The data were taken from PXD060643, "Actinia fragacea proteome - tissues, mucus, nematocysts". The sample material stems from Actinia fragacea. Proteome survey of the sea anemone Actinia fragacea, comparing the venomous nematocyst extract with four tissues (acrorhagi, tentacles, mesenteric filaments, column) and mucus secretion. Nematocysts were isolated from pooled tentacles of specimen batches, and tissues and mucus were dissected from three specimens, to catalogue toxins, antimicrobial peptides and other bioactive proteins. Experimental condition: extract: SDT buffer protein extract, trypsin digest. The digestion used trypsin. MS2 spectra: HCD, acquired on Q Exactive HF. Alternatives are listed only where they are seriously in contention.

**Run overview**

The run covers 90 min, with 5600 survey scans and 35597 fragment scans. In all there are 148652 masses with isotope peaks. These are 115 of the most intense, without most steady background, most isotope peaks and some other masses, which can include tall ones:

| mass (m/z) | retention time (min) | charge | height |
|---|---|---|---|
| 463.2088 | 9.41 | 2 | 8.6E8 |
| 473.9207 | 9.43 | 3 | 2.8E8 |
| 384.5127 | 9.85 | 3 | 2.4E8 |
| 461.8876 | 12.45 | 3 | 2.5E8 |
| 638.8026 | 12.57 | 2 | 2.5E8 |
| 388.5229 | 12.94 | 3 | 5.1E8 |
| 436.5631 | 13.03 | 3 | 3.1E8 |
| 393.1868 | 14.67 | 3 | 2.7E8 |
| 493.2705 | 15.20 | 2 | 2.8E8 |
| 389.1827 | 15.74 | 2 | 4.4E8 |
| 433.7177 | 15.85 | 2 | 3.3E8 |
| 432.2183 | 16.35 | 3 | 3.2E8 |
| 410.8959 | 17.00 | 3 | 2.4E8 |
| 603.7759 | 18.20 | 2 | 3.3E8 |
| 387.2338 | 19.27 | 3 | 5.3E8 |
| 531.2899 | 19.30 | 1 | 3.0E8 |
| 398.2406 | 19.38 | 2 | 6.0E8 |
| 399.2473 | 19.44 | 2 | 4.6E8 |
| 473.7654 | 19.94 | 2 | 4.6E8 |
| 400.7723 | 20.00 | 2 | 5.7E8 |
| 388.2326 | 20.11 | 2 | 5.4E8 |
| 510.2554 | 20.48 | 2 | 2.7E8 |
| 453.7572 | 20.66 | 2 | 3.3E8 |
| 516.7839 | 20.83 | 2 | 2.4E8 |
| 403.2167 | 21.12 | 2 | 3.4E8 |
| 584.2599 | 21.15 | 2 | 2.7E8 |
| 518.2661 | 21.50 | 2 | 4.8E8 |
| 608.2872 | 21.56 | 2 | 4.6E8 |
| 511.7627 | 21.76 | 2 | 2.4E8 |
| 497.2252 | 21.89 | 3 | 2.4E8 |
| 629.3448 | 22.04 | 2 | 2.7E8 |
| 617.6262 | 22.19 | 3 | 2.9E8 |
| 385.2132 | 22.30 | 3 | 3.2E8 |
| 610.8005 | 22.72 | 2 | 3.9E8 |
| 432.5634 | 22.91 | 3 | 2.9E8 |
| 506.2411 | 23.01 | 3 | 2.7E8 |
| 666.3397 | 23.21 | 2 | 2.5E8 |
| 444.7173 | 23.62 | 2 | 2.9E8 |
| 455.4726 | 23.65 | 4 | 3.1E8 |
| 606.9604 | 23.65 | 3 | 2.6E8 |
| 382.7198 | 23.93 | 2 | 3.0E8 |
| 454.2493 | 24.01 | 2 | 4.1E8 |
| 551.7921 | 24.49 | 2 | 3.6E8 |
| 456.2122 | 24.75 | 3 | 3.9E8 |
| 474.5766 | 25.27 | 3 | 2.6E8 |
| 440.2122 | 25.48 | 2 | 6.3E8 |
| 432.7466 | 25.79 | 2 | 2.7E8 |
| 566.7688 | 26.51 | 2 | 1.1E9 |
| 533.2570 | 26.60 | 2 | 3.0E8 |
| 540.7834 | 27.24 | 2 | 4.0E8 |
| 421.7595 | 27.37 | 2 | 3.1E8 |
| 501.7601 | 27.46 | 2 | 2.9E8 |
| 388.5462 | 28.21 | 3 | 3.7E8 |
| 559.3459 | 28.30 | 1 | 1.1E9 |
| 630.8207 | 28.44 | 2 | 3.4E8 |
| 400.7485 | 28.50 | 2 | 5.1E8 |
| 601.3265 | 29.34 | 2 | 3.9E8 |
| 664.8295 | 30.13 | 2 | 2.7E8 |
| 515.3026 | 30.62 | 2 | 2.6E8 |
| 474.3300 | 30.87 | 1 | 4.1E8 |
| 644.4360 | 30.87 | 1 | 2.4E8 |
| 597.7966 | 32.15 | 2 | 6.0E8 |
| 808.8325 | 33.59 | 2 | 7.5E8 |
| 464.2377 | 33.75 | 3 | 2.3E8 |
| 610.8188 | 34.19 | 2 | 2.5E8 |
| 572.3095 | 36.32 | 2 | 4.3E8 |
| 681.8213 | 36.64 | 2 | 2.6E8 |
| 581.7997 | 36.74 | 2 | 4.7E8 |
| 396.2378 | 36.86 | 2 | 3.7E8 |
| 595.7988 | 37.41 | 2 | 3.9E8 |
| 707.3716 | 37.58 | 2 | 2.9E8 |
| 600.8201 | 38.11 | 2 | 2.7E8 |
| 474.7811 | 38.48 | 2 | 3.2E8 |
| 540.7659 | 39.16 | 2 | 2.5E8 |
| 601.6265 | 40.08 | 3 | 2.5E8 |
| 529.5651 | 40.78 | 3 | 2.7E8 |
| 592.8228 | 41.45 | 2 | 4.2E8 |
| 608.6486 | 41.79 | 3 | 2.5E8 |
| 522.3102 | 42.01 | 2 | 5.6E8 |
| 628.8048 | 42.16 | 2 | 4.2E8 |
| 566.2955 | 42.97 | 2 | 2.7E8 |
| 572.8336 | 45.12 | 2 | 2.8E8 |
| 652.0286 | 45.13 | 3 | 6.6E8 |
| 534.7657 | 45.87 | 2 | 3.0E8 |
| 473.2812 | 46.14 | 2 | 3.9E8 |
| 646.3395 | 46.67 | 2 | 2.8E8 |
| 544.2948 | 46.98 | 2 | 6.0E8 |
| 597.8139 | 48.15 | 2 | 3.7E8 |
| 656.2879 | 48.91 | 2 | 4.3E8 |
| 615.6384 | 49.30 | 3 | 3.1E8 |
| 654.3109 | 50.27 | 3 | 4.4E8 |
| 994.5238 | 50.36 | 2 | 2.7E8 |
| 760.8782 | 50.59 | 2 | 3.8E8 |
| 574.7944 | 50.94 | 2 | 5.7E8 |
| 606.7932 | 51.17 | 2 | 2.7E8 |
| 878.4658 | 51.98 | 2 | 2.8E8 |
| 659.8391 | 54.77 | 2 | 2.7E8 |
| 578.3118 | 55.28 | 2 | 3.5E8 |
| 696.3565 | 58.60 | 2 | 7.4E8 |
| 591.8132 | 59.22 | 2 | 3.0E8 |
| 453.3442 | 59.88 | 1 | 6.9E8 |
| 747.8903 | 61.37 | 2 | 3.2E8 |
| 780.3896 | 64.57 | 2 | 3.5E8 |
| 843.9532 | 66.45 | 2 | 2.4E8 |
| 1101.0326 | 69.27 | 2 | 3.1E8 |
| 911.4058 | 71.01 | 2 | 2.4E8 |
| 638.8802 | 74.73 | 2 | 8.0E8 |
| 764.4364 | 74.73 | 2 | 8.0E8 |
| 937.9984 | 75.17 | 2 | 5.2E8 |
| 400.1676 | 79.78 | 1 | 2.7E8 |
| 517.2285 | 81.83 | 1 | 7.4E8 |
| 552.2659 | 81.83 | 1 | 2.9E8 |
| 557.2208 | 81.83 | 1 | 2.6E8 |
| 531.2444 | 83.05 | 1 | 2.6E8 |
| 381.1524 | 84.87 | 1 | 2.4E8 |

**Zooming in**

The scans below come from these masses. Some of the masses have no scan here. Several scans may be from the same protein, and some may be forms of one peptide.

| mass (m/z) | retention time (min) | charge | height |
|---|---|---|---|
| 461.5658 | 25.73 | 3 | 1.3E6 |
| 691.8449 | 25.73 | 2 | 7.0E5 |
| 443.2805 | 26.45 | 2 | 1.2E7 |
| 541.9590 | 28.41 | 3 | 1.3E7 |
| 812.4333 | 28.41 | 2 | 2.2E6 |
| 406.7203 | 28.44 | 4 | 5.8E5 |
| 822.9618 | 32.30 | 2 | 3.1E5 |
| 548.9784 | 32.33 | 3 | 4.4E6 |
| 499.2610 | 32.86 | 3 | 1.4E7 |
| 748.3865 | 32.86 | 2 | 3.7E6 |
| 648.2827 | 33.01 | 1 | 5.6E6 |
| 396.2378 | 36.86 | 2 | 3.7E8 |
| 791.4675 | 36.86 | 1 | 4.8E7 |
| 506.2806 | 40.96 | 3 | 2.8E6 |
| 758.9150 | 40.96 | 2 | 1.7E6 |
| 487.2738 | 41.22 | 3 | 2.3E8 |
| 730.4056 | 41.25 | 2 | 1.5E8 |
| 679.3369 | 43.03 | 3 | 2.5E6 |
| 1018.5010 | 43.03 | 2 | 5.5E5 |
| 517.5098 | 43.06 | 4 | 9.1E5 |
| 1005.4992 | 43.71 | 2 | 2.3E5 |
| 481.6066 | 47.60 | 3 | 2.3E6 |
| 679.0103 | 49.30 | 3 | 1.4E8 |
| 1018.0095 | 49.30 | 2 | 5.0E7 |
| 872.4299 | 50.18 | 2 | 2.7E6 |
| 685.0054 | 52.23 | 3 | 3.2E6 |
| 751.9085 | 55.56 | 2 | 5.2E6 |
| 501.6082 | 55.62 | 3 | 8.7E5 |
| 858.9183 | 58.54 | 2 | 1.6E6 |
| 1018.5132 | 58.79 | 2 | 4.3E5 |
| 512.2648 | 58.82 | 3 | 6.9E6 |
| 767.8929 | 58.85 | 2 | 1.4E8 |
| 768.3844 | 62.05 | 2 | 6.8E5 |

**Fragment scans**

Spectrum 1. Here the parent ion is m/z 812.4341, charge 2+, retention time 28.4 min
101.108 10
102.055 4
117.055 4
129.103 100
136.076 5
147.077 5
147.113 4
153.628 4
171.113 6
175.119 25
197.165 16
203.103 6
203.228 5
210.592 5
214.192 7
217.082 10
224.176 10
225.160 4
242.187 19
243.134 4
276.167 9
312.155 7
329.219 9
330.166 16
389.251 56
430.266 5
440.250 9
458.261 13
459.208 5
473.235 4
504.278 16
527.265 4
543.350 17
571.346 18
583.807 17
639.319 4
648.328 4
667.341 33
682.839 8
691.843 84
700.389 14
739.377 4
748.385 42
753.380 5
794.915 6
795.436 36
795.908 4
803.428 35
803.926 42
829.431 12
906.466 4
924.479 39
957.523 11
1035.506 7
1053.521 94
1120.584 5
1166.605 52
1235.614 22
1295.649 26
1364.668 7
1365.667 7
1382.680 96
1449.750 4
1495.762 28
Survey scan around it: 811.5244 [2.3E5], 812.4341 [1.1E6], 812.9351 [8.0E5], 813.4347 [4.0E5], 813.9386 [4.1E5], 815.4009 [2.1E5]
Peaks accounted for: 175.12 = y1, 276.17 = y2, 389.25 = y3, 504.28 = y4, 667.34 = y5, 795.44 = y6, 924.48 = y7, 1053.52 = y8, 527.27 = y8++, 1166.61 = y9, 583.81 = y9++, 1295.65 = y10, 648.33 = y10++, 1382.68 = y11, 691.84 = y11++, 1495.76 = y12, 748.39 = y12++, 242.19 = b2, 329.22 = b3, 458.26 = b4, 571.35 = b5, 700.39 = b6, 829.43 = b7, 957.52 = b8, 1120.58 = b9, 1235.61 = b10, 1449.75 = b12, 906.47 = y7-H2O, 1035.51 = y8-H2O, 639.32 = y10-H2O++, 1364.67 = y11-H2O, 682.84 = y11-H2O++, 739.38 = y12-H2O++, 224.18 = b2-H2O, 225.16 = b2-NH3, 440.25 = b4-H2O, 101.11 = a1, 214.19 = a2, 430.27 = a4, 543.35 = a5, 803.43 = parent-H2O++, 803.93 = parent-NH3++, 217.08 = SE internal, 243.13 = EI internal, 312.16 = LSE-H2O internal, 330.17 = LSE internal, 459.21 = SEIE internal, 102.06 = E immonium, 136.08 = Y immonium, 1365.67 = y11-H2O iso1
Peptide call: KLSEIEEKYDLTR (confidence 99%)
From: Major antigen-like (LOC116302485, A0A6P8ILG1, Actinia tenebrosa)

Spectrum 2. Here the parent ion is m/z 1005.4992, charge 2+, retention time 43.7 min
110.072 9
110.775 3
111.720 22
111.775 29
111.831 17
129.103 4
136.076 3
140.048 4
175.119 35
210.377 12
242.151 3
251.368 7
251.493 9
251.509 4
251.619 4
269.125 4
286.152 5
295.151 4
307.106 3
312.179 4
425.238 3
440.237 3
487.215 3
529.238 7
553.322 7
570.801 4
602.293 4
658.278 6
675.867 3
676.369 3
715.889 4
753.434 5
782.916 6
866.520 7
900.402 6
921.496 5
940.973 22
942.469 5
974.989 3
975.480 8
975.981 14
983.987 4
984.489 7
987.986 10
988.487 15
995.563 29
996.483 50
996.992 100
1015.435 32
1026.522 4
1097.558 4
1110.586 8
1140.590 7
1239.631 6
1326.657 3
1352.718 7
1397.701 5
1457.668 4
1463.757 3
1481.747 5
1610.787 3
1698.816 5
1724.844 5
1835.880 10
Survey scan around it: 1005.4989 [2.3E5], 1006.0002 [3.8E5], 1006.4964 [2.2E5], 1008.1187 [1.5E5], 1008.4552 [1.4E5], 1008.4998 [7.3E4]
Peaks accounted for: 175.12 = y1, 312.18 = y2, 440.24 = y3, 553.32 = y4, 753.43 = y6, 866.52 = y7, 995.56 = y8, 1110.59 = y9, 1239.63 = y10, 1352.72 = y11, 1481.75 = y12, 1610.79 = y13, 1724.84 = y14, 940.97 = y15++, 286.15 = b2, 529.24 = b4, 658.28 = b5, 900.40 = b7, 1015.44 = b8, 1457.67 = b12, 1698.82 = b14, 1835.88 = b15, 295.15 = y2-NH3, 1463.76 = y12-H2O, 269.13 = b2-NH3, 996.48 = parent-H2O++, 996.99 = parent-NH3++, 242.15 = LQ internal, 110.07 = H immonium
Peptide call: ERNEELEDELTVLQHR (confidence 99%)
From: Major antigen-like (LOC116302485, A0A6P8ILG1, Actinia tenebrosa)

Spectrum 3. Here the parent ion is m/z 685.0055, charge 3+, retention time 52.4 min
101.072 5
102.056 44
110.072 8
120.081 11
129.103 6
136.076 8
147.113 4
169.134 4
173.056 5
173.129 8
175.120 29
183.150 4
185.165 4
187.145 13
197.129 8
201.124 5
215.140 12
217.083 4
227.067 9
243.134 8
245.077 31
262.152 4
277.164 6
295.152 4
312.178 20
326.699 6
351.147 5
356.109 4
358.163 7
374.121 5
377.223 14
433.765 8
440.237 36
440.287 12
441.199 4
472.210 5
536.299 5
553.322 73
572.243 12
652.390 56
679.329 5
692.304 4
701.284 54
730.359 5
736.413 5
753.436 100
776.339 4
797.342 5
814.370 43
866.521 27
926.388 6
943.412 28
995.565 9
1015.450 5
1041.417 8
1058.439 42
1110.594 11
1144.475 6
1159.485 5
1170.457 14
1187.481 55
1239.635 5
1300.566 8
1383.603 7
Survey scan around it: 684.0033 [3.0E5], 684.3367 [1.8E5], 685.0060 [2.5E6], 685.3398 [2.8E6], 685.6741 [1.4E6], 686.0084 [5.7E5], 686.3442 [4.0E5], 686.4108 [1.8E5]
Relative to scan 2, this peptide measures about 43.01 Da heavier. Shared peaks include scan 2's y2, y3, y4, y6, y7, y8, y9 and y10. Shifted by that mass: that scan's b4 to 572.24, b5 to 701.28, b7 to 943.41, b8 to 1058.44.
Peaks accounted for: 175.12 = y1, 312.18 = y2, 440.24 = y3, 553.32 = y4, 277.16 = y4++, 652.39 = y5, 326.70 = y5++, 753.44 = y6, 377.22 = y6++, 866.52 = y7, 433.77 = y7++, 995.57 = y8, 1110.59 = y9, 1239.64 = y10, 173.06 = b1, 572.24 = b4, 701.28 = b5, 351.15 = b5++, 814.37 = b6, 943.41 = b7, 472.21 = b7++, 1058.44 = b8, 1187.48 = b9, 1300.57 = b10, 295.15 = y2-NH3, 536.30 = y4-NH3, 736.41 = y6-NH3, 797.34 = b6-NH3, 926.39 = b7-NH3, 1041.42 = b8-NH3, 1170.46 = b9-NH3, 1383.60 = b11-H2O, 692.30 = b11-H2O++, 1159.49 = a9, 679.33 = parent-NH3+++, 173.13 = TV-CO internal, 187.15 = LT-CO internal, 197.13 = LT-H2O internal, 201.12 = TV internal, 215.14 = LT internal, 217.08 = ED-CO internal, 227.07 = ED-H2O internal, 243.13 = EL internal, 245.08 = ED internal, 356.11 = EDE-H2O internal, 358.16 = LED internal, 374.12 = EDE internal, 101.07 = Q immonium, 102.06 = E immonium, 110.07 = H immonium
Peptide call: (carb)-ERNEELEDELTVLQHR (confidence 80%); else anything else (confidence 20%)
From: Major antigen-like (LOC116302485, A0A6P8ILG1, Actinia tenebrosa), if the peptide is right

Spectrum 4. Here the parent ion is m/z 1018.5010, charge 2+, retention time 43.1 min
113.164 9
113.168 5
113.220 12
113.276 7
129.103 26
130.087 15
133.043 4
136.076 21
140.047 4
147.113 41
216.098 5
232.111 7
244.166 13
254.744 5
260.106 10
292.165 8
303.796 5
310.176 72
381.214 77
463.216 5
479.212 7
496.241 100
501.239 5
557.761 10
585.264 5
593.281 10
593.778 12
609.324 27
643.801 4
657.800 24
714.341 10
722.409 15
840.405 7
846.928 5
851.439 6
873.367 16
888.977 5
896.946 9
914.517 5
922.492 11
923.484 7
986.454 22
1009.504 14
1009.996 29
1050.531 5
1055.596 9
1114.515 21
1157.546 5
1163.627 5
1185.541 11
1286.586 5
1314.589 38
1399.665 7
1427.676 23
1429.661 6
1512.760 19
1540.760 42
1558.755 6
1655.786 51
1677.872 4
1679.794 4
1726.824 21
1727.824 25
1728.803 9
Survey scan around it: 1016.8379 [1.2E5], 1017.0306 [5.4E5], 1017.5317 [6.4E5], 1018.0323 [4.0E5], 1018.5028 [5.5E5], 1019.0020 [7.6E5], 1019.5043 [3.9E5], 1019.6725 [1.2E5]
Peaks accounted for: 147.11 = y1, 310.18 = y2, 381.21 = y3, 496.24 = y4, 609.32 = y5, 722.41 = y6, 922.49 = y8, 1163.63 = y10, 216.10 = b2, 501.24 = b4, 873.37 = b7, 986.45 = b8, 1114.52 = b9, 557.76 = b9++, 1185.54 = b10, 593.28 = b10++, 1314.59 = b11, 657.80 = b11++, 1427.68 = b12, 714.34 = b12++, 1540.76 = b13, 1655.79 = b14, 1726.82 = b15, 129.10 = y1-H2O, 130.09 = y1-NH3, 292.17 = y2-H2O, 479.21 = y4-NH3, 1512.76 = a13, 1009.50 = parent-H2O++, 1010.00 = parent-NH3++, 463.22 = LN(deam)AY internal, 136.08 = Y immonium, 593.78 = b10++ iso1, 1727.82 = b15 iso1
Peptide call: SQERENELQAELLN(deam)AYK (confidence 99%)
From: Major antigen-like (LOC116302485, A0A6P8ILG1, Actinia tenebrosa)

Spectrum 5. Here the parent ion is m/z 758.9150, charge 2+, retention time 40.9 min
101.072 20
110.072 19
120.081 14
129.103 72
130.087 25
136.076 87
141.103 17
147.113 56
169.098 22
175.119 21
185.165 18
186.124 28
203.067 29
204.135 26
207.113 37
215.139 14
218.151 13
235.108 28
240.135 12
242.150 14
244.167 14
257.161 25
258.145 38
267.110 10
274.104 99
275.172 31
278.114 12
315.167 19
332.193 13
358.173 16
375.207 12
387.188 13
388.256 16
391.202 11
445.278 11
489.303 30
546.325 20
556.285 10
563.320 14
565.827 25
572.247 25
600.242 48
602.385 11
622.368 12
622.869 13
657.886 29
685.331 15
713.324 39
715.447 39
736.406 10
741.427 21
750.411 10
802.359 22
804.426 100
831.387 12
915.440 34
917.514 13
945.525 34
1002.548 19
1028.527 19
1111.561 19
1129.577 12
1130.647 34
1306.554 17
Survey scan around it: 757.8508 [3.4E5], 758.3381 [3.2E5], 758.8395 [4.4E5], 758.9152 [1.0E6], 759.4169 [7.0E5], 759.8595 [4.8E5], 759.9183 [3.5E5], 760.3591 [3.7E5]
Peaks accounted for: 147.11 = y1, 275.17 = y2, 388.26 = y3, 489.30 = y4, 602.39 = y5, 945.53 = y8, 1130.65 = y9, 565.83 = y9++, 622.37 = y10++, 657.89 = y11++, 203.07 = b2, 274.10 = b3, 387.19 = b4, 802.36 = b7, 915.44 = b8, 1028.53 = b9, 1129.58 = b10, 129.10 = y1-H2O, 130.09 = y1-NH3, 257.16 = y2-H2O, 258.15 = y2-NH3, 1111.56 = b10-H2O, 556.29 = b10-H2O++, 101.07 = Q immonium, 622.87 = y10++ iso1
Peptide call: SDALK(cam)DDIITLQK (confidence 75%); else anything else (confidence 25%)
From: Major antigen-like (LOC116302485, A0A6P8ILG1, Actinia tenebrosa), if the peptide is right

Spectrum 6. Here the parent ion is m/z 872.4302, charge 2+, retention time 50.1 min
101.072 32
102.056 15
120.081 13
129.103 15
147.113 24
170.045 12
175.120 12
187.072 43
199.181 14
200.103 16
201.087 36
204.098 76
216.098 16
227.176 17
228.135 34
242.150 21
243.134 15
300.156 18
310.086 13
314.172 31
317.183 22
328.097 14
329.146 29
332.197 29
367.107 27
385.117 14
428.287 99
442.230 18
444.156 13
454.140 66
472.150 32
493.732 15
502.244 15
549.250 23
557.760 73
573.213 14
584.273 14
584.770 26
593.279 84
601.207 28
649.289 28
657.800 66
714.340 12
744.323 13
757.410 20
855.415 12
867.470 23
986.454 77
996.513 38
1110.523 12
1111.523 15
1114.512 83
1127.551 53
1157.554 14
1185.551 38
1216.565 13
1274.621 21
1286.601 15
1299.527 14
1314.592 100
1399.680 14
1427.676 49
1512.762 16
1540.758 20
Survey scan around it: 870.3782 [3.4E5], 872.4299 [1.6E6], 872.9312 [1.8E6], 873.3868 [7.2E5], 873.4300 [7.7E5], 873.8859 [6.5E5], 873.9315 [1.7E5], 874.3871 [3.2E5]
Compared with scan 4, this peptide measures about 292.14 Da lighter. Recurring here: that scan's b9++, b10, b10++, b11, b11++, b12, b12++ and b13. Shifted by that mass: that scan's y4 to 204.10 (y2 here), y5 to 317.18 (y3 here).
Peaks accounted for: 204.10 = y2, 317.18 = y3, 216.10 = b2, 744.32 = b6, 986.45 = b8, 493.73 = b8++, 1114.51 = b9, 557.76 = b9++, 1185.55 = b10, 593.28 = b10++, 1314.59 = b11, 657.80 = b11++, 1427.68 = b12, 714.34 = b12++, 1540.76 = b13, 187.07 = y2-NH3, 300.16 = y3-NH3, 549.25 = b9-NH3++, 584.27 = b10-H2O++, 584.77 = b10-NH3++, 649.29 = b11-NH3++, 1157.55 = a10, 1286.60 = a11, 1399.68 = a12, 1512.76 = a13, 199.18 = LL-CO internal, 200.10 = QA internal, 201.09 = AE internal, 227.18 = LL internal, 228.14 = LN internal, 242.15 = LQ internal, 243.13 = EL internal, 314.17 = AEL internal, 329.15 = QAE internal, 442.23 = ELQA internal, 101.07 = Q immonium, 102.06 = E immonium
Peptide call: SQERENELQAELLNA (confidence 99%)
From: Major antigen-like (LOC116302485, A0A6P8ILG1, Actinia tenebrosa)

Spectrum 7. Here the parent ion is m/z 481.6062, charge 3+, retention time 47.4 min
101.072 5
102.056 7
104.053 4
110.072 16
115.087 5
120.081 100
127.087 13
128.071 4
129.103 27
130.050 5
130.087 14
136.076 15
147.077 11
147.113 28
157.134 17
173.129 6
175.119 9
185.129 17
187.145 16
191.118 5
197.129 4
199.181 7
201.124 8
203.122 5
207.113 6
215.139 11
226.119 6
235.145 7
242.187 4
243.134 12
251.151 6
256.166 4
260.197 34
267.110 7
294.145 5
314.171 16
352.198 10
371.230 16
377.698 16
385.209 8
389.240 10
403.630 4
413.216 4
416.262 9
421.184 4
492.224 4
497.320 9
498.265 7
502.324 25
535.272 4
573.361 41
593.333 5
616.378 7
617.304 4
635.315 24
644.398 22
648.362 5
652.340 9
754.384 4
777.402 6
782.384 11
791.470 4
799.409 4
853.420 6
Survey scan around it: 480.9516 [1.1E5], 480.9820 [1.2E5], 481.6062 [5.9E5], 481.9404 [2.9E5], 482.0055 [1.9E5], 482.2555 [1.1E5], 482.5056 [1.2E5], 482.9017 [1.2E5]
Peaks accounted for: 147.11 = y1, 260.20 = y2, 389.24 = y3, 502.32 = y4, 573.36 = y5, 644.40 = y6, 791.47 = y7, 593.33 = y10++, 652.34 = b5, 799.41 = b6, 129.10 = y1-H2O, 130.09 = y1-NH3, 242.19 = y2-H2O, 371.23 = y3-H2O, 635.32 = b5-NH3, 782.38 = b6-NH3, 853.42 = b7-NH3, 157.13 = AL-CO internal, 185.13 = AL internal, 215.14 = LE-CO internal, 243.13 = LE internal, 251.15 = LH internal, 256.17 = AAL internal, 267.11 = HE internal, 314.17 = ALE internal, 385.21 = AALE internal, 102.06 = E immonium, 110.07 = H immonium, 120.08 = F immonium
Peptide call: (carb)-TLHEKFAALEIK (confidence 50%); else TLHEK(carb)FAALEIK (confidence 15%); else anything else (confidence 35%)
Positional isomers that this scan does not fully resolve.
From: Major antigen-like (LOC116302485, A0A6P8ILG1, Actinia tenebrosa), if the peptide is right

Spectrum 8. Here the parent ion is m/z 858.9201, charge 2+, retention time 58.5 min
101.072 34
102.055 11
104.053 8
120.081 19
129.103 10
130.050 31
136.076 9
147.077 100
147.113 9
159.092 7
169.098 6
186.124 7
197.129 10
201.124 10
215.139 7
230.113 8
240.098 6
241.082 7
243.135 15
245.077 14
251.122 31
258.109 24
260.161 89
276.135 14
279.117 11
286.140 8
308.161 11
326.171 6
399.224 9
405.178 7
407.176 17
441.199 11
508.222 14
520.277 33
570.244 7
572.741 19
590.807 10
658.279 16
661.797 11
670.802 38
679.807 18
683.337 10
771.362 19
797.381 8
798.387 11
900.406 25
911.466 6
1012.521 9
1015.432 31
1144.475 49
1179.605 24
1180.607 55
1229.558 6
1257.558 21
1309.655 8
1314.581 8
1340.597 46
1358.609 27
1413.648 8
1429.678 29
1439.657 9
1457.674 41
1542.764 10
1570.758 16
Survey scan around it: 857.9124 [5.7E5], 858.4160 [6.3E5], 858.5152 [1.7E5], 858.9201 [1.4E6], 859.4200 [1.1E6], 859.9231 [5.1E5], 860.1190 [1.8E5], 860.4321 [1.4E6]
Against scan 2, this peptide measures about 293.16 Da lighter. The peaks in common include scan 2's b5, b7, b8 and b12. Shifted by that mass: scan 2's y3 to 147.08 (y1 here), y4 to 260.16 (y2 here).
Peaks accounted for: 147.08 = y1, 260.16 = y2, 658.28 = b5, 771.36 = b6, 900.41 = b7, 1015.43 = b8, 508.22 = b8++, 1144.48 = b9, 572.74 = b9++, 1257.56 = b10, 1358.61 = b11, 679.81 = b11++, 1457.67 = b12, 1570.76 = b13, 130.05 = y1-NH3, 243.14 = y2-NH3, 1340.60 = b11-H2O, 670.80 = b11-H2O++, 1439.66 = b12-H2O, 102.06 = a1, 1229.56 = a10, 1429.68 = a12, 1542.76 = a13, 197.13 = LT-H2O internal, 201.12 = TV internal, 215.14 = LT internal, 245.08 = ED internal, 101.07 = Q immonium
Peptide call: ERNEELEDELTVLQ (confidence 95%)
From: Major antigen-like (LOC116302485, A0A6P8ILG1, Actinia tenebrosa)

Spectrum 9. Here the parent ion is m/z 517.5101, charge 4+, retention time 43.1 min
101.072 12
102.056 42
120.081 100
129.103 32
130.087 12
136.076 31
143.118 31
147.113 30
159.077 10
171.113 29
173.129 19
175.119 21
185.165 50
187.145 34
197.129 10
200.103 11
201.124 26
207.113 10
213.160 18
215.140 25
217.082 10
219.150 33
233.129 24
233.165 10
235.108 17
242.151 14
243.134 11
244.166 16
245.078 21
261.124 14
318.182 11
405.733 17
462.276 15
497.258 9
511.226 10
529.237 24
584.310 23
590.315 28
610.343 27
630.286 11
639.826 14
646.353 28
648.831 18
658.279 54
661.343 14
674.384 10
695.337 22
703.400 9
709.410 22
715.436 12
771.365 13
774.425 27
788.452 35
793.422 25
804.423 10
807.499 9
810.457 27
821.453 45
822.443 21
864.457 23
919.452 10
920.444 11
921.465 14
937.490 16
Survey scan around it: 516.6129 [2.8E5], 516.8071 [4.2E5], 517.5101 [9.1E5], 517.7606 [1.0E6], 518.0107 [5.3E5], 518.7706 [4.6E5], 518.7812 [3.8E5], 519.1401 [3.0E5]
Relative to scan 2, this peptide measures about 57.03 Da heavier. The peaks in common include scan 2's b4, b5 and y1. Shifted by that mass: that scan's y3 to 497.26, y4 to 610.34, y6 to 810.46.
Peaks accounted for: 175.12 = y1, 497.26 = y3, 610.34 = y4, 709.41 = y5, 810.46 = y6, 405.73 = y6++, 462.28 = y7++, 584.31 = y9++, 648.83 = y10++, 529.24 = b4, 658.28 = b5, 771.37 = b6, 639.83 = y10-H2O++, 511.23 = b4-H2O, 102.06 = a1, 630.29 = a5, 101.07 = Q immonium
Peptide call: ERNEELEDELTVLQH(cam)R (confidence 75%); else anything else (confidence 25%)
From: Major antigen-like (LOC116302485, A0A6P8ILG1, Actinia tenebrosa), if the peptide is right

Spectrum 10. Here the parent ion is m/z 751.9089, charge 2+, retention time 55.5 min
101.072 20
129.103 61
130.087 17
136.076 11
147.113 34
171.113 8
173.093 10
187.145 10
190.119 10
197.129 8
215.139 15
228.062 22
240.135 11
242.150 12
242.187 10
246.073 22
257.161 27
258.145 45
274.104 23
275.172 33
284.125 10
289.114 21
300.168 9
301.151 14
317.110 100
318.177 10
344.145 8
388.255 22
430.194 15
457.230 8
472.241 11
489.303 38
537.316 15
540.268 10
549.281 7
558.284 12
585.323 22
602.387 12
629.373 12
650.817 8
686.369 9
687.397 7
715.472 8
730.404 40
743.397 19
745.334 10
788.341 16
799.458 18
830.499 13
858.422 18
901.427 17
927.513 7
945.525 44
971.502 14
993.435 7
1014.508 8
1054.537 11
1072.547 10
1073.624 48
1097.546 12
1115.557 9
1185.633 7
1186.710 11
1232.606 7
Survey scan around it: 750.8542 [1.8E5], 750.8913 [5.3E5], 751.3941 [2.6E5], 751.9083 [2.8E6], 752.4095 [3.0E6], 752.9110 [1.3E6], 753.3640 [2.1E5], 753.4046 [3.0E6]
Peaks accounted for: 147.11 = y1, 275.17 = y2, 388.26 = y3, 489.30 = y4, 602.39 = y5, 715.47 = y6, 830.50 = y7, 945.53 = y8, 1073.62 = y9, 537.32 = y9++, 1186.71 = y10, 629.37 = y11++, 246.07 = b2, 317.11 = b3, 430.19 = b4, 558.28 = b5, 788.34 = b7, 901.43 = b8, 1014.51 = b9, 1115.56 = b10, 129.10 = y1-H2O, 130.09 = y1-NH3, 257.16 = y2-H2O, 258.15 = y2-NH3, 927.51 = y8-H2O, 228.06 = b2-H2O, 1097.55 = b10-H2O, 549.28 = b10-H2O++, 289.11 = a3, 743.40 = parent-NH3++, 187.15 = IT-CO internal, 197.13 = IT-H2O internal, 215.14 = IT internal, 242.15 = LQ internal, 242.19 = LK internal, 344.15 = DDI internal, 457.23 = DDII internal, 472.24 = LKDD internal, 101.07 = Q immonium
Peptide call: (carb)-SDALKDDIITLQK (confidence 90%)
From: Major antigen-like (LOC116302485, A0A6P8ILG1, Actinia tenebrosa)

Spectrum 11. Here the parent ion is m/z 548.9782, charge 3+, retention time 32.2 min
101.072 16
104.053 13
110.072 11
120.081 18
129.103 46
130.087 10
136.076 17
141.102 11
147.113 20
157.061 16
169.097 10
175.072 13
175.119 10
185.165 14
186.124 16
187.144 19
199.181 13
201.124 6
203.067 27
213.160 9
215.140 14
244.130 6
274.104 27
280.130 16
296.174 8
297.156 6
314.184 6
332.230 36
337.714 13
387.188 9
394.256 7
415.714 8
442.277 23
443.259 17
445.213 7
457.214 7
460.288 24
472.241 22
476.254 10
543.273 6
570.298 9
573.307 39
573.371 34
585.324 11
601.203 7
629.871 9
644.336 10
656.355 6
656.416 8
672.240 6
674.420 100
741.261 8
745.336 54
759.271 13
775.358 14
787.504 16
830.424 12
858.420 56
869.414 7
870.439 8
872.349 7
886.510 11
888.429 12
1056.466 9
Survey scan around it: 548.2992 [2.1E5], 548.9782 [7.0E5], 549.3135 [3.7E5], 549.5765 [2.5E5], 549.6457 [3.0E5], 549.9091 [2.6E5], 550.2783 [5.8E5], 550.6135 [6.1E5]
Peaks accounted for: 147.11 = y1, 332.23 = y2, 460.29 = y3, 573.37 = y4, 674.42 = y5, 337.71 = y5++, 787.50 = y6, 394.26 = y6++, 629.87 = y10++, 203.07 = b2, 274.10 = b3, 387.19 = b4, 745.34 = b7, 858.42 = b8, 129.10 = y1-H2O, 130.09 = y1-NH3, 442.28 = y3-H2O, 443.26 = y3-NH3, 656.42 = y5-H2O, 175.07 = a2, 830.42 = a8, 187.14 = IT-CO internal, 215.14 = IT internal, 244.13 = KD internal, 314.18 = QK(cam) internal, 472.24 = LKDD internal, 101.07 = Q immonium
Peptide call: SDALKDDIITLQK(cam)K (confidence 90%)
From: Major antigen-like (LOC116302485, A0A6P8ILG1, Actinia tenebrosa)

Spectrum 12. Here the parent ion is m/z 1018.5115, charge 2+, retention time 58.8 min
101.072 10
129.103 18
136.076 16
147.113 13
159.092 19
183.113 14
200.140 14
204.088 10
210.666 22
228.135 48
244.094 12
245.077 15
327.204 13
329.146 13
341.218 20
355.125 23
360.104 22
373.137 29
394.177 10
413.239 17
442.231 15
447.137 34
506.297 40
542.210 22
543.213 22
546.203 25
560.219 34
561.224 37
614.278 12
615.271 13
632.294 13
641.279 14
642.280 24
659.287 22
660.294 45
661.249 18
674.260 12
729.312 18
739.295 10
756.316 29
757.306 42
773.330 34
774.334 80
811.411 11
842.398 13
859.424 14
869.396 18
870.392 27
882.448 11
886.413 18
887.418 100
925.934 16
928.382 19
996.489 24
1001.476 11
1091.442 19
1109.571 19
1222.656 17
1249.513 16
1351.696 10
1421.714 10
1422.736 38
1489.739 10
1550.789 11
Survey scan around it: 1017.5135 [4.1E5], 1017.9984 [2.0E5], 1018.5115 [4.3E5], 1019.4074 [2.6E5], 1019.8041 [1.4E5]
Peaks accounted for: 147.11 = y1, 811.41 = y6, 882.45 = y7, 996.49 = y8, 1109.57 = y9, 1222.66 = y10, 1351.70 = y11, 1422.74 = y12, 1550.79 = y13, 244.09 = b2, 373.14 = b3, 614.28 = b5, 129.10 = y1-H2O, 200.14 = y2-H2O, 355.13 = b3-H2O, 101.07 = Q immonium, 136.08 = Y immonium
Peptide call: ENELQAELLNAYK(cam)MNAK (confidence 60%); else ENELQAELLNAYKM(cam)NAK (confidence 15%); else anything else (confidence 25%)
Positional isomers that this scan does not fully resolve.
From: Major antigen-like (LOC116302485, A0A6P8ILG1, Actinia tenebrosa), if the peptide is right

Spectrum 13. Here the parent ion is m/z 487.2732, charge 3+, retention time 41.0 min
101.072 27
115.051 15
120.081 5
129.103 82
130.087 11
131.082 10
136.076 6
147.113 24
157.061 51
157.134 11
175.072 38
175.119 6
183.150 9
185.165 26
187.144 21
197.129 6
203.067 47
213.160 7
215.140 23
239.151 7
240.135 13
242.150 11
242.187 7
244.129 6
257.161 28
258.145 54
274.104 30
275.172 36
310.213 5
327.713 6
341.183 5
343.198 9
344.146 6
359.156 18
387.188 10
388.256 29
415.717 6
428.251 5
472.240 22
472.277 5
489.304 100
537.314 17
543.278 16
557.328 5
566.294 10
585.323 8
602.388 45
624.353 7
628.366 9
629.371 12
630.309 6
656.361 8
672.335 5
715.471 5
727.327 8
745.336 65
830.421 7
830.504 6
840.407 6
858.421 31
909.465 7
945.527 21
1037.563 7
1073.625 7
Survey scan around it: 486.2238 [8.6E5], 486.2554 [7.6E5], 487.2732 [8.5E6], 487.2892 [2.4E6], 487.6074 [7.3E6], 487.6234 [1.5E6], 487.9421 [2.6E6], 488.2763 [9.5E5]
Compared with scan 10, this peptide measures about 43.01 Da lighter. Recurring here: that scan's y4, y5, y6, y7, y8, y9, y9++ and y11++. Moved by the same mass: scan 10's b2 to 203.07, b3 to 274.10, b4 to 387.19, b7 to 745.34, b8 to 858.42.
Peaks accounted for: 147.11 = y1, 275.17 = y2, 388.26 = y3, 489.30 = y4, 602.39 = y5, 715.47 = y6, 830.50 = y7, 945.53 = y8, 1073.63 = y9, 537.31 = y9++, 629.37 = y11++, 203.07 = b2, 274.10 = b3, 387.19 = b4, 258.15 = b5++, 630.31 = b6, 745.34 = b7, 858.42 = b8, 129.10 = y1-H2O, 130.09 = y1-NH3, 257.16 = y2-H2O, 472.28 = y4-NH3, 727.33 = b7-H2O, 840.41 = b8-H2O, 175.07 = a2, 830.42 = a8, 187.14 = IT-CO internal, 197.13 = IT-H2O internal, 215.14 = IT internal, 242.15 = LQ internal, 242.19 = LK internal, 244.13 = KD internal, 343.20 = TLQ internal, 344.15 = DDI internal, 359.16 = KDD internal, 428.25 = DALK internal, 472.24 = LKDD internal, 101.07 = Q immonium
Peptide call: SDALKDDIITLQK (confidence 99%)
From: Major antigen-like (LOC116302485, A0A6P8ILG1, Actinia tenebrosa)
Likely interfering peptide: LVPLKETISGFQK, 3+, precursor 487.29. Ions: 213.16 = b2, 310.21 = b3, 566.29 = y5, 909.47 = y8, 1037.56 = y9

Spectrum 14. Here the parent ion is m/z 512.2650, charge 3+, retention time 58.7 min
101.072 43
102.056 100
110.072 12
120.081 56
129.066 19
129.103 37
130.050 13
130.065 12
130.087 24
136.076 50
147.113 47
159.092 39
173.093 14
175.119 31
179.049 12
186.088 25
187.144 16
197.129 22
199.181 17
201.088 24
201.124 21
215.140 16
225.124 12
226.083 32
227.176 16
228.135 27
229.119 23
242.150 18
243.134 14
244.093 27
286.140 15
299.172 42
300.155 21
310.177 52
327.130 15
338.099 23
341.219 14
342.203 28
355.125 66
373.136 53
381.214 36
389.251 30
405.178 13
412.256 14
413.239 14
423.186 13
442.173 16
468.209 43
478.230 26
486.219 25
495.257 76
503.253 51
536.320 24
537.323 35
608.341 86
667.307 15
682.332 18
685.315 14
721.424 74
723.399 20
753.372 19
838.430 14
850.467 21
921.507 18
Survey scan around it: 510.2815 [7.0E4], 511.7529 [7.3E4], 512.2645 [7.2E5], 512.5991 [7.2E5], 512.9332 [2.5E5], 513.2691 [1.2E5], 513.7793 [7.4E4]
Relative to scan 4, this peptide measures about 501.21 Da lighter. The peaks in common include scan 4's y1, y2 and y3.
Peaks accounted for: 147.11 = y1, 310.18 = y2, 381.21 = y3, 495.26 = y4, 608.34 = y5, 721.42 = y6, 850.47 = y7, 921.51 = y8, 244.09 = b2, 373.14 = b3, 486.22 = b4, 685.32 = b6, 129.10 = y1-H2O, 130.09 = y1-NH3, 478.23 = y4-NH3, 226.08 = b2-H2O, 355.13 = b3-H2O, 468.21 = b4-H2O, 667.31 = b6-H2O, 102.06 = a1, 173.09 = AE-CO internal, 186.09 = NA internal, 199.18 = LL-CO internal, 201.09 = AE internal, 215.14 = EL-CO internal, 225.12 = EL-H2O internal, 227.18 = LL internal, 228.14 = LN internal, 242.15 = LQ internal, 243.13 = EL internal, 299.17 = LNA internal, 341.22 = LLN internal, 412.26 = LLNA internal, 101.07 = Q immonium, 136.08 = Y immonium
Peptide call: ENELQAELLNAYK (confidence 99%)
From: Major antigen-like (LOC116302485, A0A6P8ILG1, Actinia tenebrosa)

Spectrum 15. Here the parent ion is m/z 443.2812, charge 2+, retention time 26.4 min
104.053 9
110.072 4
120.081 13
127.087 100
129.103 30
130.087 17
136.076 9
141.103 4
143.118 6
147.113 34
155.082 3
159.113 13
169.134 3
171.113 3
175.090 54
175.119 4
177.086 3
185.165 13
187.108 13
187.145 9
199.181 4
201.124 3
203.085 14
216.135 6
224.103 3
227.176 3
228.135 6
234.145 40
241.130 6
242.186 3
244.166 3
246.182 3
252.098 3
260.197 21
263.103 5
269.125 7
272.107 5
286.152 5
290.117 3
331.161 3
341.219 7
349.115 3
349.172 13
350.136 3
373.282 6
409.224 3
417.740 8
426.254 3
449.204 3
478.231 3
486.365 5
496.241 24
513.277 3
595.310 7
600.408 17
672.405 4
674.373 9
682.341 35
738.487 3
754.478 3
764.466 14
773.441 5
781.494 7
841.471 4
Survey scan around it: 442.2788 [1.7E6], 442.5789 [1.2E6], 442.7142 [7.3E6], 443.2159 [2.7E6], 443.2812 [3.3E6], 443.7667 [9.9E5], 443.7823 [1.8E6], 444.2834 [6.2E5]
Peaks accounted for: 147.11 = y1, 260.20 = y2, 373.28 = y3, 486.37 = y4, 600.41 = y5, 286.15 = b2, 513.28 = b4, 129.10 = y1-H2O, 130.09 = y1-NH3, 242.19 = y2-H2O, 269.13 = b2-NH3
Peptide call: (carb)-NKNLILK (confidence 75%); else NK(carb)NLILK (confidence 10%)
Positional isomers that this scan does not fully resolve.
From: Major antigen-like (LOC116302485, A0A6P8ILG1, Actinia tenebrosa)

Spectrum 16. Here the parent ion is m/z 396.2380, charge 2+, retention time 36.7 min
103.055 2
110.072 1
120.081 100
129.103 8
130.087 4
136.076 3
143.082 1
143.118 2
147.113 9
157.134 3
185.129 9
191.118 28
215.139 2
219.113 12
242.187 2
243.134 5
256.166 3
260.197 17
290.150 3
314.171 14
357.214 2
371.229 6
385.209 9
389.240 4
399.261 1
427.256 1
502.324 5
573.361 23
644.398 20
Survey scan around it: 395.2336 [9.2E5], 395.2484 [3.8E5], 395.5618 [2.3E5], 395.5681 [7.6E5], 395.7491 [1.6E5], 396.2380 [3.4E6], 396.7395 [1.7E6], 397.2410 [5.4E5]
Peaks accounted for: 147.11 = y1, 260.20 = y2, 389.24 = y3, 502.32 = y4, 573.36 = y5, 644.40 = y6, 219.11 = b2, 290.15 = b3, 129.10 = y1-H2O, 130.09 = y1-NH3, 242.19 = y2-H2O, 371.23 = y3-H2O, 191.12 = a2, 143.08 = AA internal, 157.13 = AL-CO internal, 185.13 = AL internal, 215.14 = LE-CO internal, 243.13 = LE internal, 256.17 = AAL internal, 314.17 = ALE internal, 385.21 = AALE internal, 427.26 = ALEI internal, 120.08 = F immonium
Peptide call: FAALEIK (confidence 99%)
From: Major antigen-like (LOC116302485, A0A6P8ILG1, Actinia tenebrosa)

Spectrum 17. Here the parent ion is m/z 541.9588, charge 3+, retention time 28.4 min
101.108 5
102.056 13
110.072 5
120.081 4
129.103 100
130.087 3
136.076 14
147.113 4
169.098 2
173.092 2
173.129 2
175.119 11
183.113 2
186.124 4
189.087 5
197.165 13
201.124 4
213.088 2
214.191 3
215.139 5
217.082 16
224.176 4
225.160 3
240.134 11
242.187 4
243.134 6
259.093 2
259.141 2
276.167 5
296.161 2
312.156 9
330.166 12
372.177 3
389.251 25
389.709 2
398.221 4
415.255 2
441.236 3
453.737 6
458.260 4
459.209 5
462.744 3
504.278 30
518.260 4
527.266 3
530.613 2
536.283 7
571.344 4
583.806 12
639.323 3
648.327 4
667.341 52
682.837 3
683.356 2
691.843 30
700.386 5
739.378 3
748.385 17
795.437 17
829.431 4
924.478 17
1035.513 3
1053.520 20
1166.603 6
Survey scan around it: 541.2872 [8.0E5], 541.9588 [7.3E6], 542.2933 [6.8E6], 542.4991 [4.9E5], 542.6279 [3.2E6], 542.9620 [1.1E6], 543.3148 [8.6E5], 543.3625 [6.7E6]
Same neutral mass as scan 1, in a different charge state and at about the same time. Recurring here: that scan's y7, y8, y8++, y9, y9++, y10++, y11++ and y12++.
Peaks accounted for: 175.12 = y1, 276.17 = y2, 389.25 = y3, 504.28 = y4, 667.34 = y5, 795.44 = y6, 398.22 = y6++, 924.48 = y7, 462.74 = y7++, 1053.52 = y8, 527.27 = y8++, 1166.60 = y9, 583.81 = y9++, 648.33 = y10++, 691.84 = y11++, 748.39 = y12++, 242.19 = b2, 458.26 = b4, 571.34 = b5, 700.39 = b6, 829.43 = b7, 259.14 = y2-NH3, 186.12 = y3-H2O++, 389.71 = y6-NH3++, 453.74 = y7-H2O++, 1035.51 = y8-H2O, 518.26 = y8-H2O++, 639.32 = y10-H2O++, 682.84 = y11-H2O++, 739.38 = y12-H2O++, 224.18 = b2-H2O, 225.16 = b2-NH3, 441.24 = b4-NH3, 683.36 = b6-NH3, 101.11 = a1, 214.19 = a2, 536.28 = parent-NH3+++, 173.13 = LS-CO internal, 183.11 = LS-H2O internal, 189.09 = SE-CO internal, 201.12 = LS internal, 215.14 = LT internal, 217.08 = SE internal, 243.13 = EI internal, 259.09 = EE internal, 312.16 = LSE-H2O internal, 330.17 = LSE internal, 372.18 = EIE internal, 459.21 = SEIE internal, 102.06 = E immonium, 136.08 = Y immonium
Peptide call: KLSEIEEKYDLTR (confidence 99%)
From: Major antigen-like (LOC116302485, A0A6P8ILG1, Actinia tenebrosa)

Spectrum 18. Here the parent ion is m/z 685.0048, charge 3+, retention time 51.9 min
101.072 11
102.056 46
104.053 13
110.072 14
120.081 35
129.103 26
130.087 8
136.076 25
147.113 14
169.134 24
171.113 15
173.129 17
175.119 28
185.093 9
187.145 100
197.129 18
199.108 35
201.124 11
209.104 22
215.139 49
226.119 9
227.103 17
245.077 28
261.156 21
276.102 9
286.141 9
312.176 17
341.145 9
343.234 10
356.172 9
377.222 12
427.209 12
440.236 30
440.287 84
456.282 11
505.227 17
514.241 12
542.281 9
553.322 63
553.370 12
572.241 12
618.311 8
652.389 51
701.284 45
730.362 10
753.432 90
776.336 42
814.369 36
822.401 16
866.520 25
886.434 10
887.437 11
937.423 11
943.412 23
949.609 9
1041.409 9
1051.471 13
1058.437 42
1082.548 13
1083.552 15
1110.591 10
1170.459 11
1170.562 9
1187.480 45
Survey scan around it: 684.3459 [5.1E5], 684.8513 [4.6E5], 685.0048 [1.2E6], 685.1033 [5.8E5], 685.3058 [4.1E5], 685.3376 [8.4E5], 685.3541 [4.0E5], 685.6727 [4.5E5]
Peaks accounted for: 175.12 = y1, 312.18 = y2, 440.24 = y3, 553.32 = y4, 652.39 = y5, 753.43 = y6, 377.22 = y6++, 866.52 = y7, 1110.59 = y9, 572.24 = b4, 701.28 = b5, 814.37 = b6, 943.41 = b7, 1058.44 = b8, 1187.48 = b9, 1041.41 = b8-NH3, 1170.46 = b9-NH3, 101.07 = Q immonium, 102.06 = E immonium, 110.07 = H immonium
Peptide call: (carb)-ERNEELEDELTVLQHR (confidence 40%); else anything else (confidence 60%)
From: Major antigen-like (LOC116302485, A0A6P8ILG1, Actinia tenebrosa), if the peptide is right

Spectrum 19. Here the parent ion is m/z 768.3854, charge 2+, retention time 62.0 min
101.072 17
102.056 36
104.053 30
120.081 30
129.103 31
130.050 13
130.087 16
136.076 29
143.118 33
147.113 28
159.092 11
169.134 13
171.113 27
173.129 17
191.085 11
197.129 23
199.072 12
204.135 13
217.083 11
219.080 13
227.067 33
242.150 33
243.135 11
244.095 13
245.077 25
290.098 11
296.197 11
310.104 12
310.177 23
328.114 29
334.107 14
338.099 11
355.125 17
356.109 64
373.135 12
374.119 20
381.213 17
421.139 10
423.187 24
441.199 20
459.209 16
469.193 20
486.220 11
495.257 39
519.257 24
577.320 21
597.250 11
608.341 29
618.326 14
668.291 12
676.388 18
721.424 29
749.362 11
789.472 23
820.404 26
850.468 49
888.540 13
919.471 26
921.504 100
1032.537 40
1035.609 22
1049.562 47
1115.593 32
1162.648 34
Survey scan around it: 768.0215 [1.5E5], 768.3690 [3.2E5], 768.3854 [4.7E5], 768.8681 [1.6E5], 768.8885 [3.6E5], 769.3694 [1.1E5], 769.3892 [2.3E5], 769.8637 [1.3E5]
Relative to scan 14, the neutral mass is about 0.98 Da heavier. The peaks in common include that scan's y1, y2, y3, y4, y5, y6, y7 and y8. Moved by the same mass: that scan's b2 to 245.08, b3 to 374.12.
Peaks accounted for: 147.11 = y1, 310.18 = y2, 381.21 = y3, 495.26 = y4, 608.34 = y5, 721.42 = y6, 850.47 = y7, 921.50 = y8, 1049.56 = y9, 1162.65 = y10, 245.08 = b2, 374.12 = b3, 129.10 = y1-H2O, 130.09 = y1-NH3, 1032.54 = y9-NH3, 227.07 = b2-H2O, 356.11 = b3-H2O, 469.19 = b4-H2O, 597.25 = b5-H2O, 668.29 = b6-H2O, 102.06 = a1, 217.08 = a2, 242.15 = LQ internal, 243.14 = EL internal, 486.22 = N(deam)ELQ internal, 101.07 = Q immonium, 136.08 = Y immonium
Peptide call: EN(deam)ELQAELLNAYK (confidence 98%)
From: Major antigen-like (LOC116302485, A0A6P8ILG1, Actinia tenebrosa)

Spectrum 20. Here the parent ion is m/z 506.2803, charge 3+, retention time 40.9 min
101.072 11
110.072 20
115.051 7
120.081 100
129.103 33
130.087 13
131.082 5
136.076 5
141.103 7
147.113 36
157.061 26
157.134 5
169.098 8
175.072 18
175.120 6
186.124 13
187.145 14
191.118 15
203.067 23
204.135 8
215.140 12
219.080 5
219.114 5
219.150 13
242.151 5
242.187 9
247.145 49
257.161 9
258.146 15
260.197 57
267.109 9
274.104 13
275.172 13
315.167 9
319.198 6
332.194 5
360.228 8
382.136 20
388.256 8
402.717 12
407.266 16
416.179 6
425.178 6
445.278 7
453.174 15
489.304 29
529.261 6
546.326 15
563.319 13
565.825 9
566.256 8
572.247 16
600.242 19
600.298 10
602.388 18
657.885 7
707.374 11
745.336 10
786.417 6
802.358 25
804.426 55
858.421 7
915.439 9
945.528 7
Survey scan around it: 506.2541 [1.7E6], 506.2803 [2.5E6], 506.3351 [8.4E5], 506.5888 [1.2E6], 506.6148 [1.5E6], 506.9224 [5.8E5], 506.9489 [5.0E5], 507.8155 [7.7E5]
Compared with scan 13, this peptide measures about 57.02 Da heavier. The peaks in common include scan 13's b2, b3, y1, y2, y3, y4, y5 and y8. Shifted by that mass, divided by the ion's charge: scan 13's b7 to 802.36, b8 to 915.44, y9++ to 565.83, y11++ to 657.89.
Peaks accounted for: 147.11 = y1, 275.17 = y2, 388.26 = y3, 489.30 = y4, 602.39 = y5, 945.53 = y8, 565.83 = y9++, 657.89 = y11++, 203.07 = b2, 274.10 = b3, 802.36 = b7, 915.44 = b8, 129.10 = y1-H2O, 130.09 = y1-NH3, 257.16 = y2-H2O, 258.15 = y2-NH3, 175.07 = a2, 416.18 = K(cam)DD internal, 529.26 = LK(cam)DD internal, 101.07 = Q immonium
Peptide call: SDALK(cam)DDIITLQK (confidence 75%); else anything else (confidence 25%)
From: Major antigen-like (LOC116302485, A0A6P8ILG1, Actinia tenebrosa), if the peptide is right

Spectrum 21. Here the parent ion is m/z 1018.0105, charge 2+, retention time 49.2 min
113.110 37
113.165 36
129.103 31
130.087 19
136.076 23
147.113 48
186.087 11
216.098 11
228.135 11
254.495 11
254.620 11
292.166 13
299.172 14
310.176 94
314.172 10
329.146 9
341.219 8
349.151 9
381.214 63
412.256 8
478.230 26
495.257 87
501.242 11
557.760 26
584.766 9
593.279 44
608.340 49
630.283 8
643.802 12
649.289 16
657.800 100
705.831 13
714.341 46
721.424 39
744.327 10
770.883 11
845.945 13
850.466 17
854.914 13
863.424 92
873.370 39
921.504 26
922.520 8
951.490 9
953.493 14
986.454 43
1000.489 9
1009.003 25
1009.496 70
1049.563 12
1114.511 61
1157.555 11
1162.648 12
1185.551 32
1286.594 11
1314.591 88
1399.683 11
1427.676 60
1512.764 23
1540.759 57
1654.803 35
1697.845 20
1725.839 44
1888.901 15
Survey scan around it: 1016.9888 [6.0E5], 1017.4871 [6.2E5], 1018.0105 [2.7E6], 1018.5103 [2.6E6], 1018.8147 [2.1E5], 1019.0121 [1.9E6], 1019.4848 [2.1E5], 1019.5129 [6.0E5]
Relative to scan 4, this peptide measures about 0.98 Da lighter. Shared peaks include scan 4's b11, b11++, b12, b12++, b13, y1, y2 and y3. Moved by the same mass: scan 4's b14 to 1654.80, b15 to 1725.84, y4 to 495.26, y5 to 608.34, y6 to 721.42.
Peaks accounted for: 147.11 = y1, 310.18 = y2, 381.21 = y3, 495.26 = y4, 608.34 = y5, 721.42 = y6, 850.47 = y7, 921.50 = y8, 1049.56 = y9, 1162.65 = y10, 845.95 = y14++, 216.10 = b2, 501.24 = b4, 630.28 = b5, 744.33 = b6, 873.37 = b7, 986.45 = b8, 1114.51 = b9, 557.76 = b9++, 1185.55 = b10, 593.28 = b10++, 1314.59 = b11, 657.80 = b11++, 1427.68 = b12, 714.34 = b12++, 1540.76 = b13, 770.88 = b13++, 1654.80 = b14, 1725.84 = b15, 863.42 = b15++, 1888.90 = b16, 129.10 = y1-H2O, 130.09 = y1-NH3, 292.17 = y2-H2O, 478.23 = y4-NH3, 584.77 = b10-NH3++, 649.29 = b11-NH3++, 705.83 = b12-NH3++, 854.91 = b15-NH3++, 1157.56 = a10, 1286.59 = a11, 1399.68 = a12, 1512.76 = a13, 1697.85 = a15, 1009.00 = parent-H2O++, 1009.50 = parent-NH3++, 186.09 = NA internal, 228.14 = LN internal, 299.17 = LNA internal, 314.17 = AEL internal, 329.15 = QAE internal, 341.22 = LLN internal, 349.15 = NAY internal, 412.26 = LLNA internal, 136.08 = Y immonium
Peptide call: SQERENELQAELLNAYK (confidence 99%)
From: Major antigen-like (LOC116302485, A0A6P8ILG1, Actinia tenebrosa)

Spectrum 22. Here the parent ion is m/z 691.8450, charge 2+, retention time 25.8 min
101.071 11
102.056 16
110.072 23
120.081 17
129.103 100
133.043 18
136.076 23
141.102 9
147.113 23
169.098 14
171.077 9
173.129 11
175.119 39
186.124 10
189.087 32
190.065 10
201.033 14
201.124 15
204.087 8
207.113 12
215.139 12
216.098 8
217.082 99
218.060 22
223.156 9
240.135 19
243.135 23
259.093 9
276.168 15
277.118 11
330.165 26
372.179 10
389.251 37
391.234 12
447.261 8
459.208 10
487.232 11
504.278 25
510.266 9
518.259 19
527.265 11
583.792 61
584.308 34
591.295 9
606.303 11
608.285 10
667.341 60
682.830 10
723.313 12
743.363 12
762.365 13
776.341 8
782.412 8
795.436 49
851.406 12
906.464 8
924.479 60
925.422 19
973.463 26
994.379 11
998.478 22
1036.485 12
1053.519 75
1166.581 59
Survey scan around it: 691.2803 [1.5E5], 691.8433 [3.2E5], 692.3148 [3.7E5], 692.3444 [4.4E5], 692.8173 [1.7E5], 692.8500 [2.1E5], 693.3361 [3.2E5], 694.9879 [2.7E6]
Against scan 1, the neutral mass is about 241.18 Da lighter. The peaks in common include that scan's y2, y3, y4, y5, y6, y7, y8 and y8++. Moved by the same mass: that scan's b4 to 217.08 (b2 here), b5 to 330.17 (b3 here), b6 to 459.21 (b4 here).
Peaks accounted for: 175.12 = y1, 276.17 = y2, 389.25 = y3, 504.28 = y4, 667.34 = y5, 795.44 = y6, 924.48 = y7, 1053.52 = y8, 527.27 = y8++, 217.08 = b2, 330.17 = b3, 459.21 = b4, 906.46 = y7-H2O, 518.26 = y8-H2O++, 189.09 = a2, 215.14 = LT internal, 243.14 = EI internal, 259.09 = EE internal, 372.18 = EIE internal, 102.06 = E immonium, 136.08 = Y immonium
Peptide call: SEIEEKYDLTR (confidence 99%)
From: Major antigen-like (LOC116302485, A0A6P8ILG1, Actinia tenebrosa)

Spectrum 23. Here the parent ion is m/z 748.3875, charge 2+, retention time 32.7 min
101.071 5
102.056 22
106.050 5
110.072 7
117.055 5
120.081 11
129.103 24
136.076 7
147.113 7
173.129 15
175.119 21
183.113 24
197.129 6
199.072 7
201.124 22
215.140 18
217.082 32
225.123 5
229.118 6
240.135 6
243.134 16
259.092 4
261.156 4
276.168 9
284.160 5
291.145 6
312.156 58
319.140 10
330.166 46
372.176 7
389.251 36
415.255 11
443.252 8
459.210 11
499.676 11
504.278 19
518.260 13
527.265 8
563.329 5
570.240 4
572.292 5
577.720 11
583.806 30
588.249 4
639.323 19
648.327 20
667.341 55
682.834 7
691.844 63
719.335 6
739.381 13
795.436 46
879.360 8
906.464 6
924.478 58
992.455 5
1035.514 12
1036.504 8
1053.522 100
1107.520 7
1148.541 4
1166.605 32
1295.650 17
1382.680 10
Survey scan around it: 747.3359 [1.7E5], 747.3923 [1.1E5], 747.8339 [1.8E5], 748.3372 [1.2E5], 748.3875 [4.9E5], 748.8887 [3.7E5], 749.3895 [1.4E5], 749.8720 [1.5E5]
Against scan 22, this peptide measures about 113.09 Da heavier. The peaks in common include that scan's y2, y3, y4, y5, y6, y7, y8 and y8++. Moved by the same mass: that scan's b2 to 330.17 (b3 here), b3 to 443.25 (b4 here), b4 to 572.29 (b5 here).
Peaks accounted for: 175.12 = y1, 276.17 = y2, 389.25 = y3, 504.28 = y4, 667.34 = y5, 795.44 = y6, 924.48 = y7, 1053.52 = y8, 527.27 = y8++, 1166.61 = y9, 583.81 = y9++, 1295.65 = y10, 648.33 = y10++, 1382.68 = y11, 691.84 = y11++, 201.12 = b2, 330.17 = b3, 443.25 = b4, 572.29 = b5, 1107.52 = b9, 906.46 = y7-H2O, 1035.51 = y8-H2O, 1036.50 = y8-NH3, 518.26 = y8-H2O++, 639.32 = y10-H2O++, 682.83 = y11-H2O++, 183.11 = b2-H2O, 312.16 = b3-H2O, 173.13 = a2, 415.26 = a4, 739.38 = parent-H2O++, 197.13 = LT-H2O internal, 199.07 = SE-H2O internal, 215.14 = LT internal, 217.08 = SE internal, 225.12 = EI-H2O internal, 229.12 = DL internal, 243.13 = EI internal, 259.09 = EE internal, 372.18 = EIE internal, 459.21 = SEIE internal, 102.06 = E immonium, 136.08 = Y immonium
Peptide call: LSEIEEKYDLTR (confidence 99%)
From: Major antigen-like (LOC116302485, A0A6P8ILG1, Actinia tenebrosa)

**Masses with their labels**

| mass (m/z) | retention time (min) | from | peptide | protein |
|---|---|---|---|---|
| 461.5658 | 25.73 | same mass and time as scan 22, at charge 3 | SEIEEKYDLTR | Major antigen-like (A0A6P8ILG1) |
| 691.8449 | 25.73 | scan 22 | SEIEEKYDLTR | Major antigen-like (A0A6P8ILG1) |
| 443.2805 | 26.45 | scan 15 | (carb)-NKNLILK (site uncertain) | Major antigen-like (A0A6P8ILG1) |
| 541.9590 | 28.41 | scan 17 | KLSEIEEKYDLTR | Major antigen-like (A0A6P8ILG1) |
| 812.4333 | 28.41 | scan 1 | KLSEIEEKYDLTR | Major antigen-like (A0A6P8ILG1) |
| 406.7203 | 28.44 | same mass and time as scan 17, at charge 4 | KLSEIEEKYDLTR | Major antigen-like (A0A6P8ILG1) |
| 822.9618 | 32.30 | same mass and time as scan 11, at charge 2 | SDALKDDIITLQK(cam)K | Major antigen-like (A0A6P8ILG1) |
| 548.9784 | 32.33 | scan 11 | SDALKDDIITLQK(cam)K | Major antigen-like (A0A6P8ILG1) |
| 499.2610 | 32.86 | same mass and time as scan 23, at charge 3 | LSEIEEKYDLTR | Major antigen-like (A0A6P8ILG1) |
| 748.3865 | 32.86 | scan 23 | LSEIEEKYDLTR | Major antigen-like (A0A6P8ILG1) |
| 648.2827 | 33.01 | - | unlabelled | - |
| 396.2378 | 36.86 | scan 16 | FAALEIK | Major antigen-like (A0A6P8ILG1) |
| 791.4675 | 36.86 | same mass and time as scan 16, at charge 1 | FAALEIK | Major antigen-like (A0A6P8ILG1) |
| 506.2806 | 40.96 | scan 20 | SDALK(cam)DDIITLQK (uncertain) | Major antigen-like (A0A6P8ILG1), if the peptide is right |
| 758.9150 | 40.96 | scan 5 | SDALK(cam)DDIITLQK (uncertain) | Major antigen-like (A0A6P8ILG1), if the peptide is right |
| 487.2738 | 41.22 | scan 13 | SDALKDDIITLQK | Major antigen-like (A0A6P8ILG1) |
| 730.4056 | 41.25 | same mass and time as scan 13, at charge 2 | SDALKDDIITLQK | Major antigen-like (A0A6P8ILG1) |
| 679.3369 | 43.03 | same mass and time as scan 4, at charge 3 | SQERENELQAELLN(deam)AYK | Major antigen-like (A0A6P8ILG1) |
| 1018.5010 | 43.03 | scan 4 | SQERENELQAELLN(deam)AYK | Major antigen-like (A0A6P8ILG1) |
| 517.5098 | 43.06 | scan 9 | ERNEELEDELTVLQH(cam)R (uncertain) | Major antigen-like (A0A6P8ILG1), if the peptide is right |
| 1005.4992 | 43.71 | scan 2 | ERNEELEDELTVLQHR | Major antigen-like (A0A6P8ILG1) |
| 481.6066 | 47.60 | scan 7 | (carb)-TLHEKFAALEIK (uncertain) | Major antigen-like (A0A6P8ILG1), if the peptide is right |
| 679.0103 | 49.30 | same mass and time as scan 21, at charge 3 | SQERENELQAELLNAYK | Major antigen-like (A0A6P8ILG1) |
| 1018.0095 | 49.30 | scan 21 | SQERENELQAELLNAYK | Major antigen-like (A0A6P8ILG1) |
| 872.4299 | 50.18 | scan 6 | SQERENELQAELLNA | Major antigen-like (A0A6P8ILG1) |
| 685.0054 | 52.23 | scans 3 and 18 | (carb)-ERNEELEDELTVLQHR (uncertain) | Major antigen-like (A0A6P8ILG1), if the peptide is right |
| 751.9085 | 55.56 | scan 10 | (carb)-SDALKDDIITLQK | Major antigen-like (A0A6P8ILG1) |
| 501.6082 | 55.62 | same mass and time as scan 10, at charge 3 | (carb)-SDALKDDIITLQK | Major antigen-like (A0A6P8ILG1) |
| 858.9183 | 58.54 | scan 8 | ERNEELEDELTVLQ | Major antigen-like (A0A6P8ILG1) |
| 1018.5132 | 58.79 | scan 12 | ENELQAELLNAYK(cam)MNAK (uncertain) | Major antigen-like (A0A6P8ILG1), if the peptide is right |
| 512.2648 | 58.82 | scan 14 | ENELQAELLNAYK | Major antigen-like (A0A6P8ILG1) |
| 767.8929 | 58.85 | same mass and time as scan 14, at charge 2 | ENELQAELLNAYK | Major antigen-like (A0A6P8ILG1) |
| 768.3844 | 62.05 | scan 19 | EN(deam)ELQAELLNAYK | Major antigen-like (A0A6P8ILG1) |

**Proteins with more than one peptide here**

- Scans 1, 2, 4, 6, 8, 10, 11, 13, 14, 15, 16, 17, 19, 21, 22 and 23: 12 peptides of Major antigen-like (LOC116302485, A0A6P8ILG1, Actinia tenebrosa). These scans cover residues 2551-2567 and 2583-2638 of its 2835 residues. Scans 3, 5, 7, 9, 12, 18 and 20 may belong here too.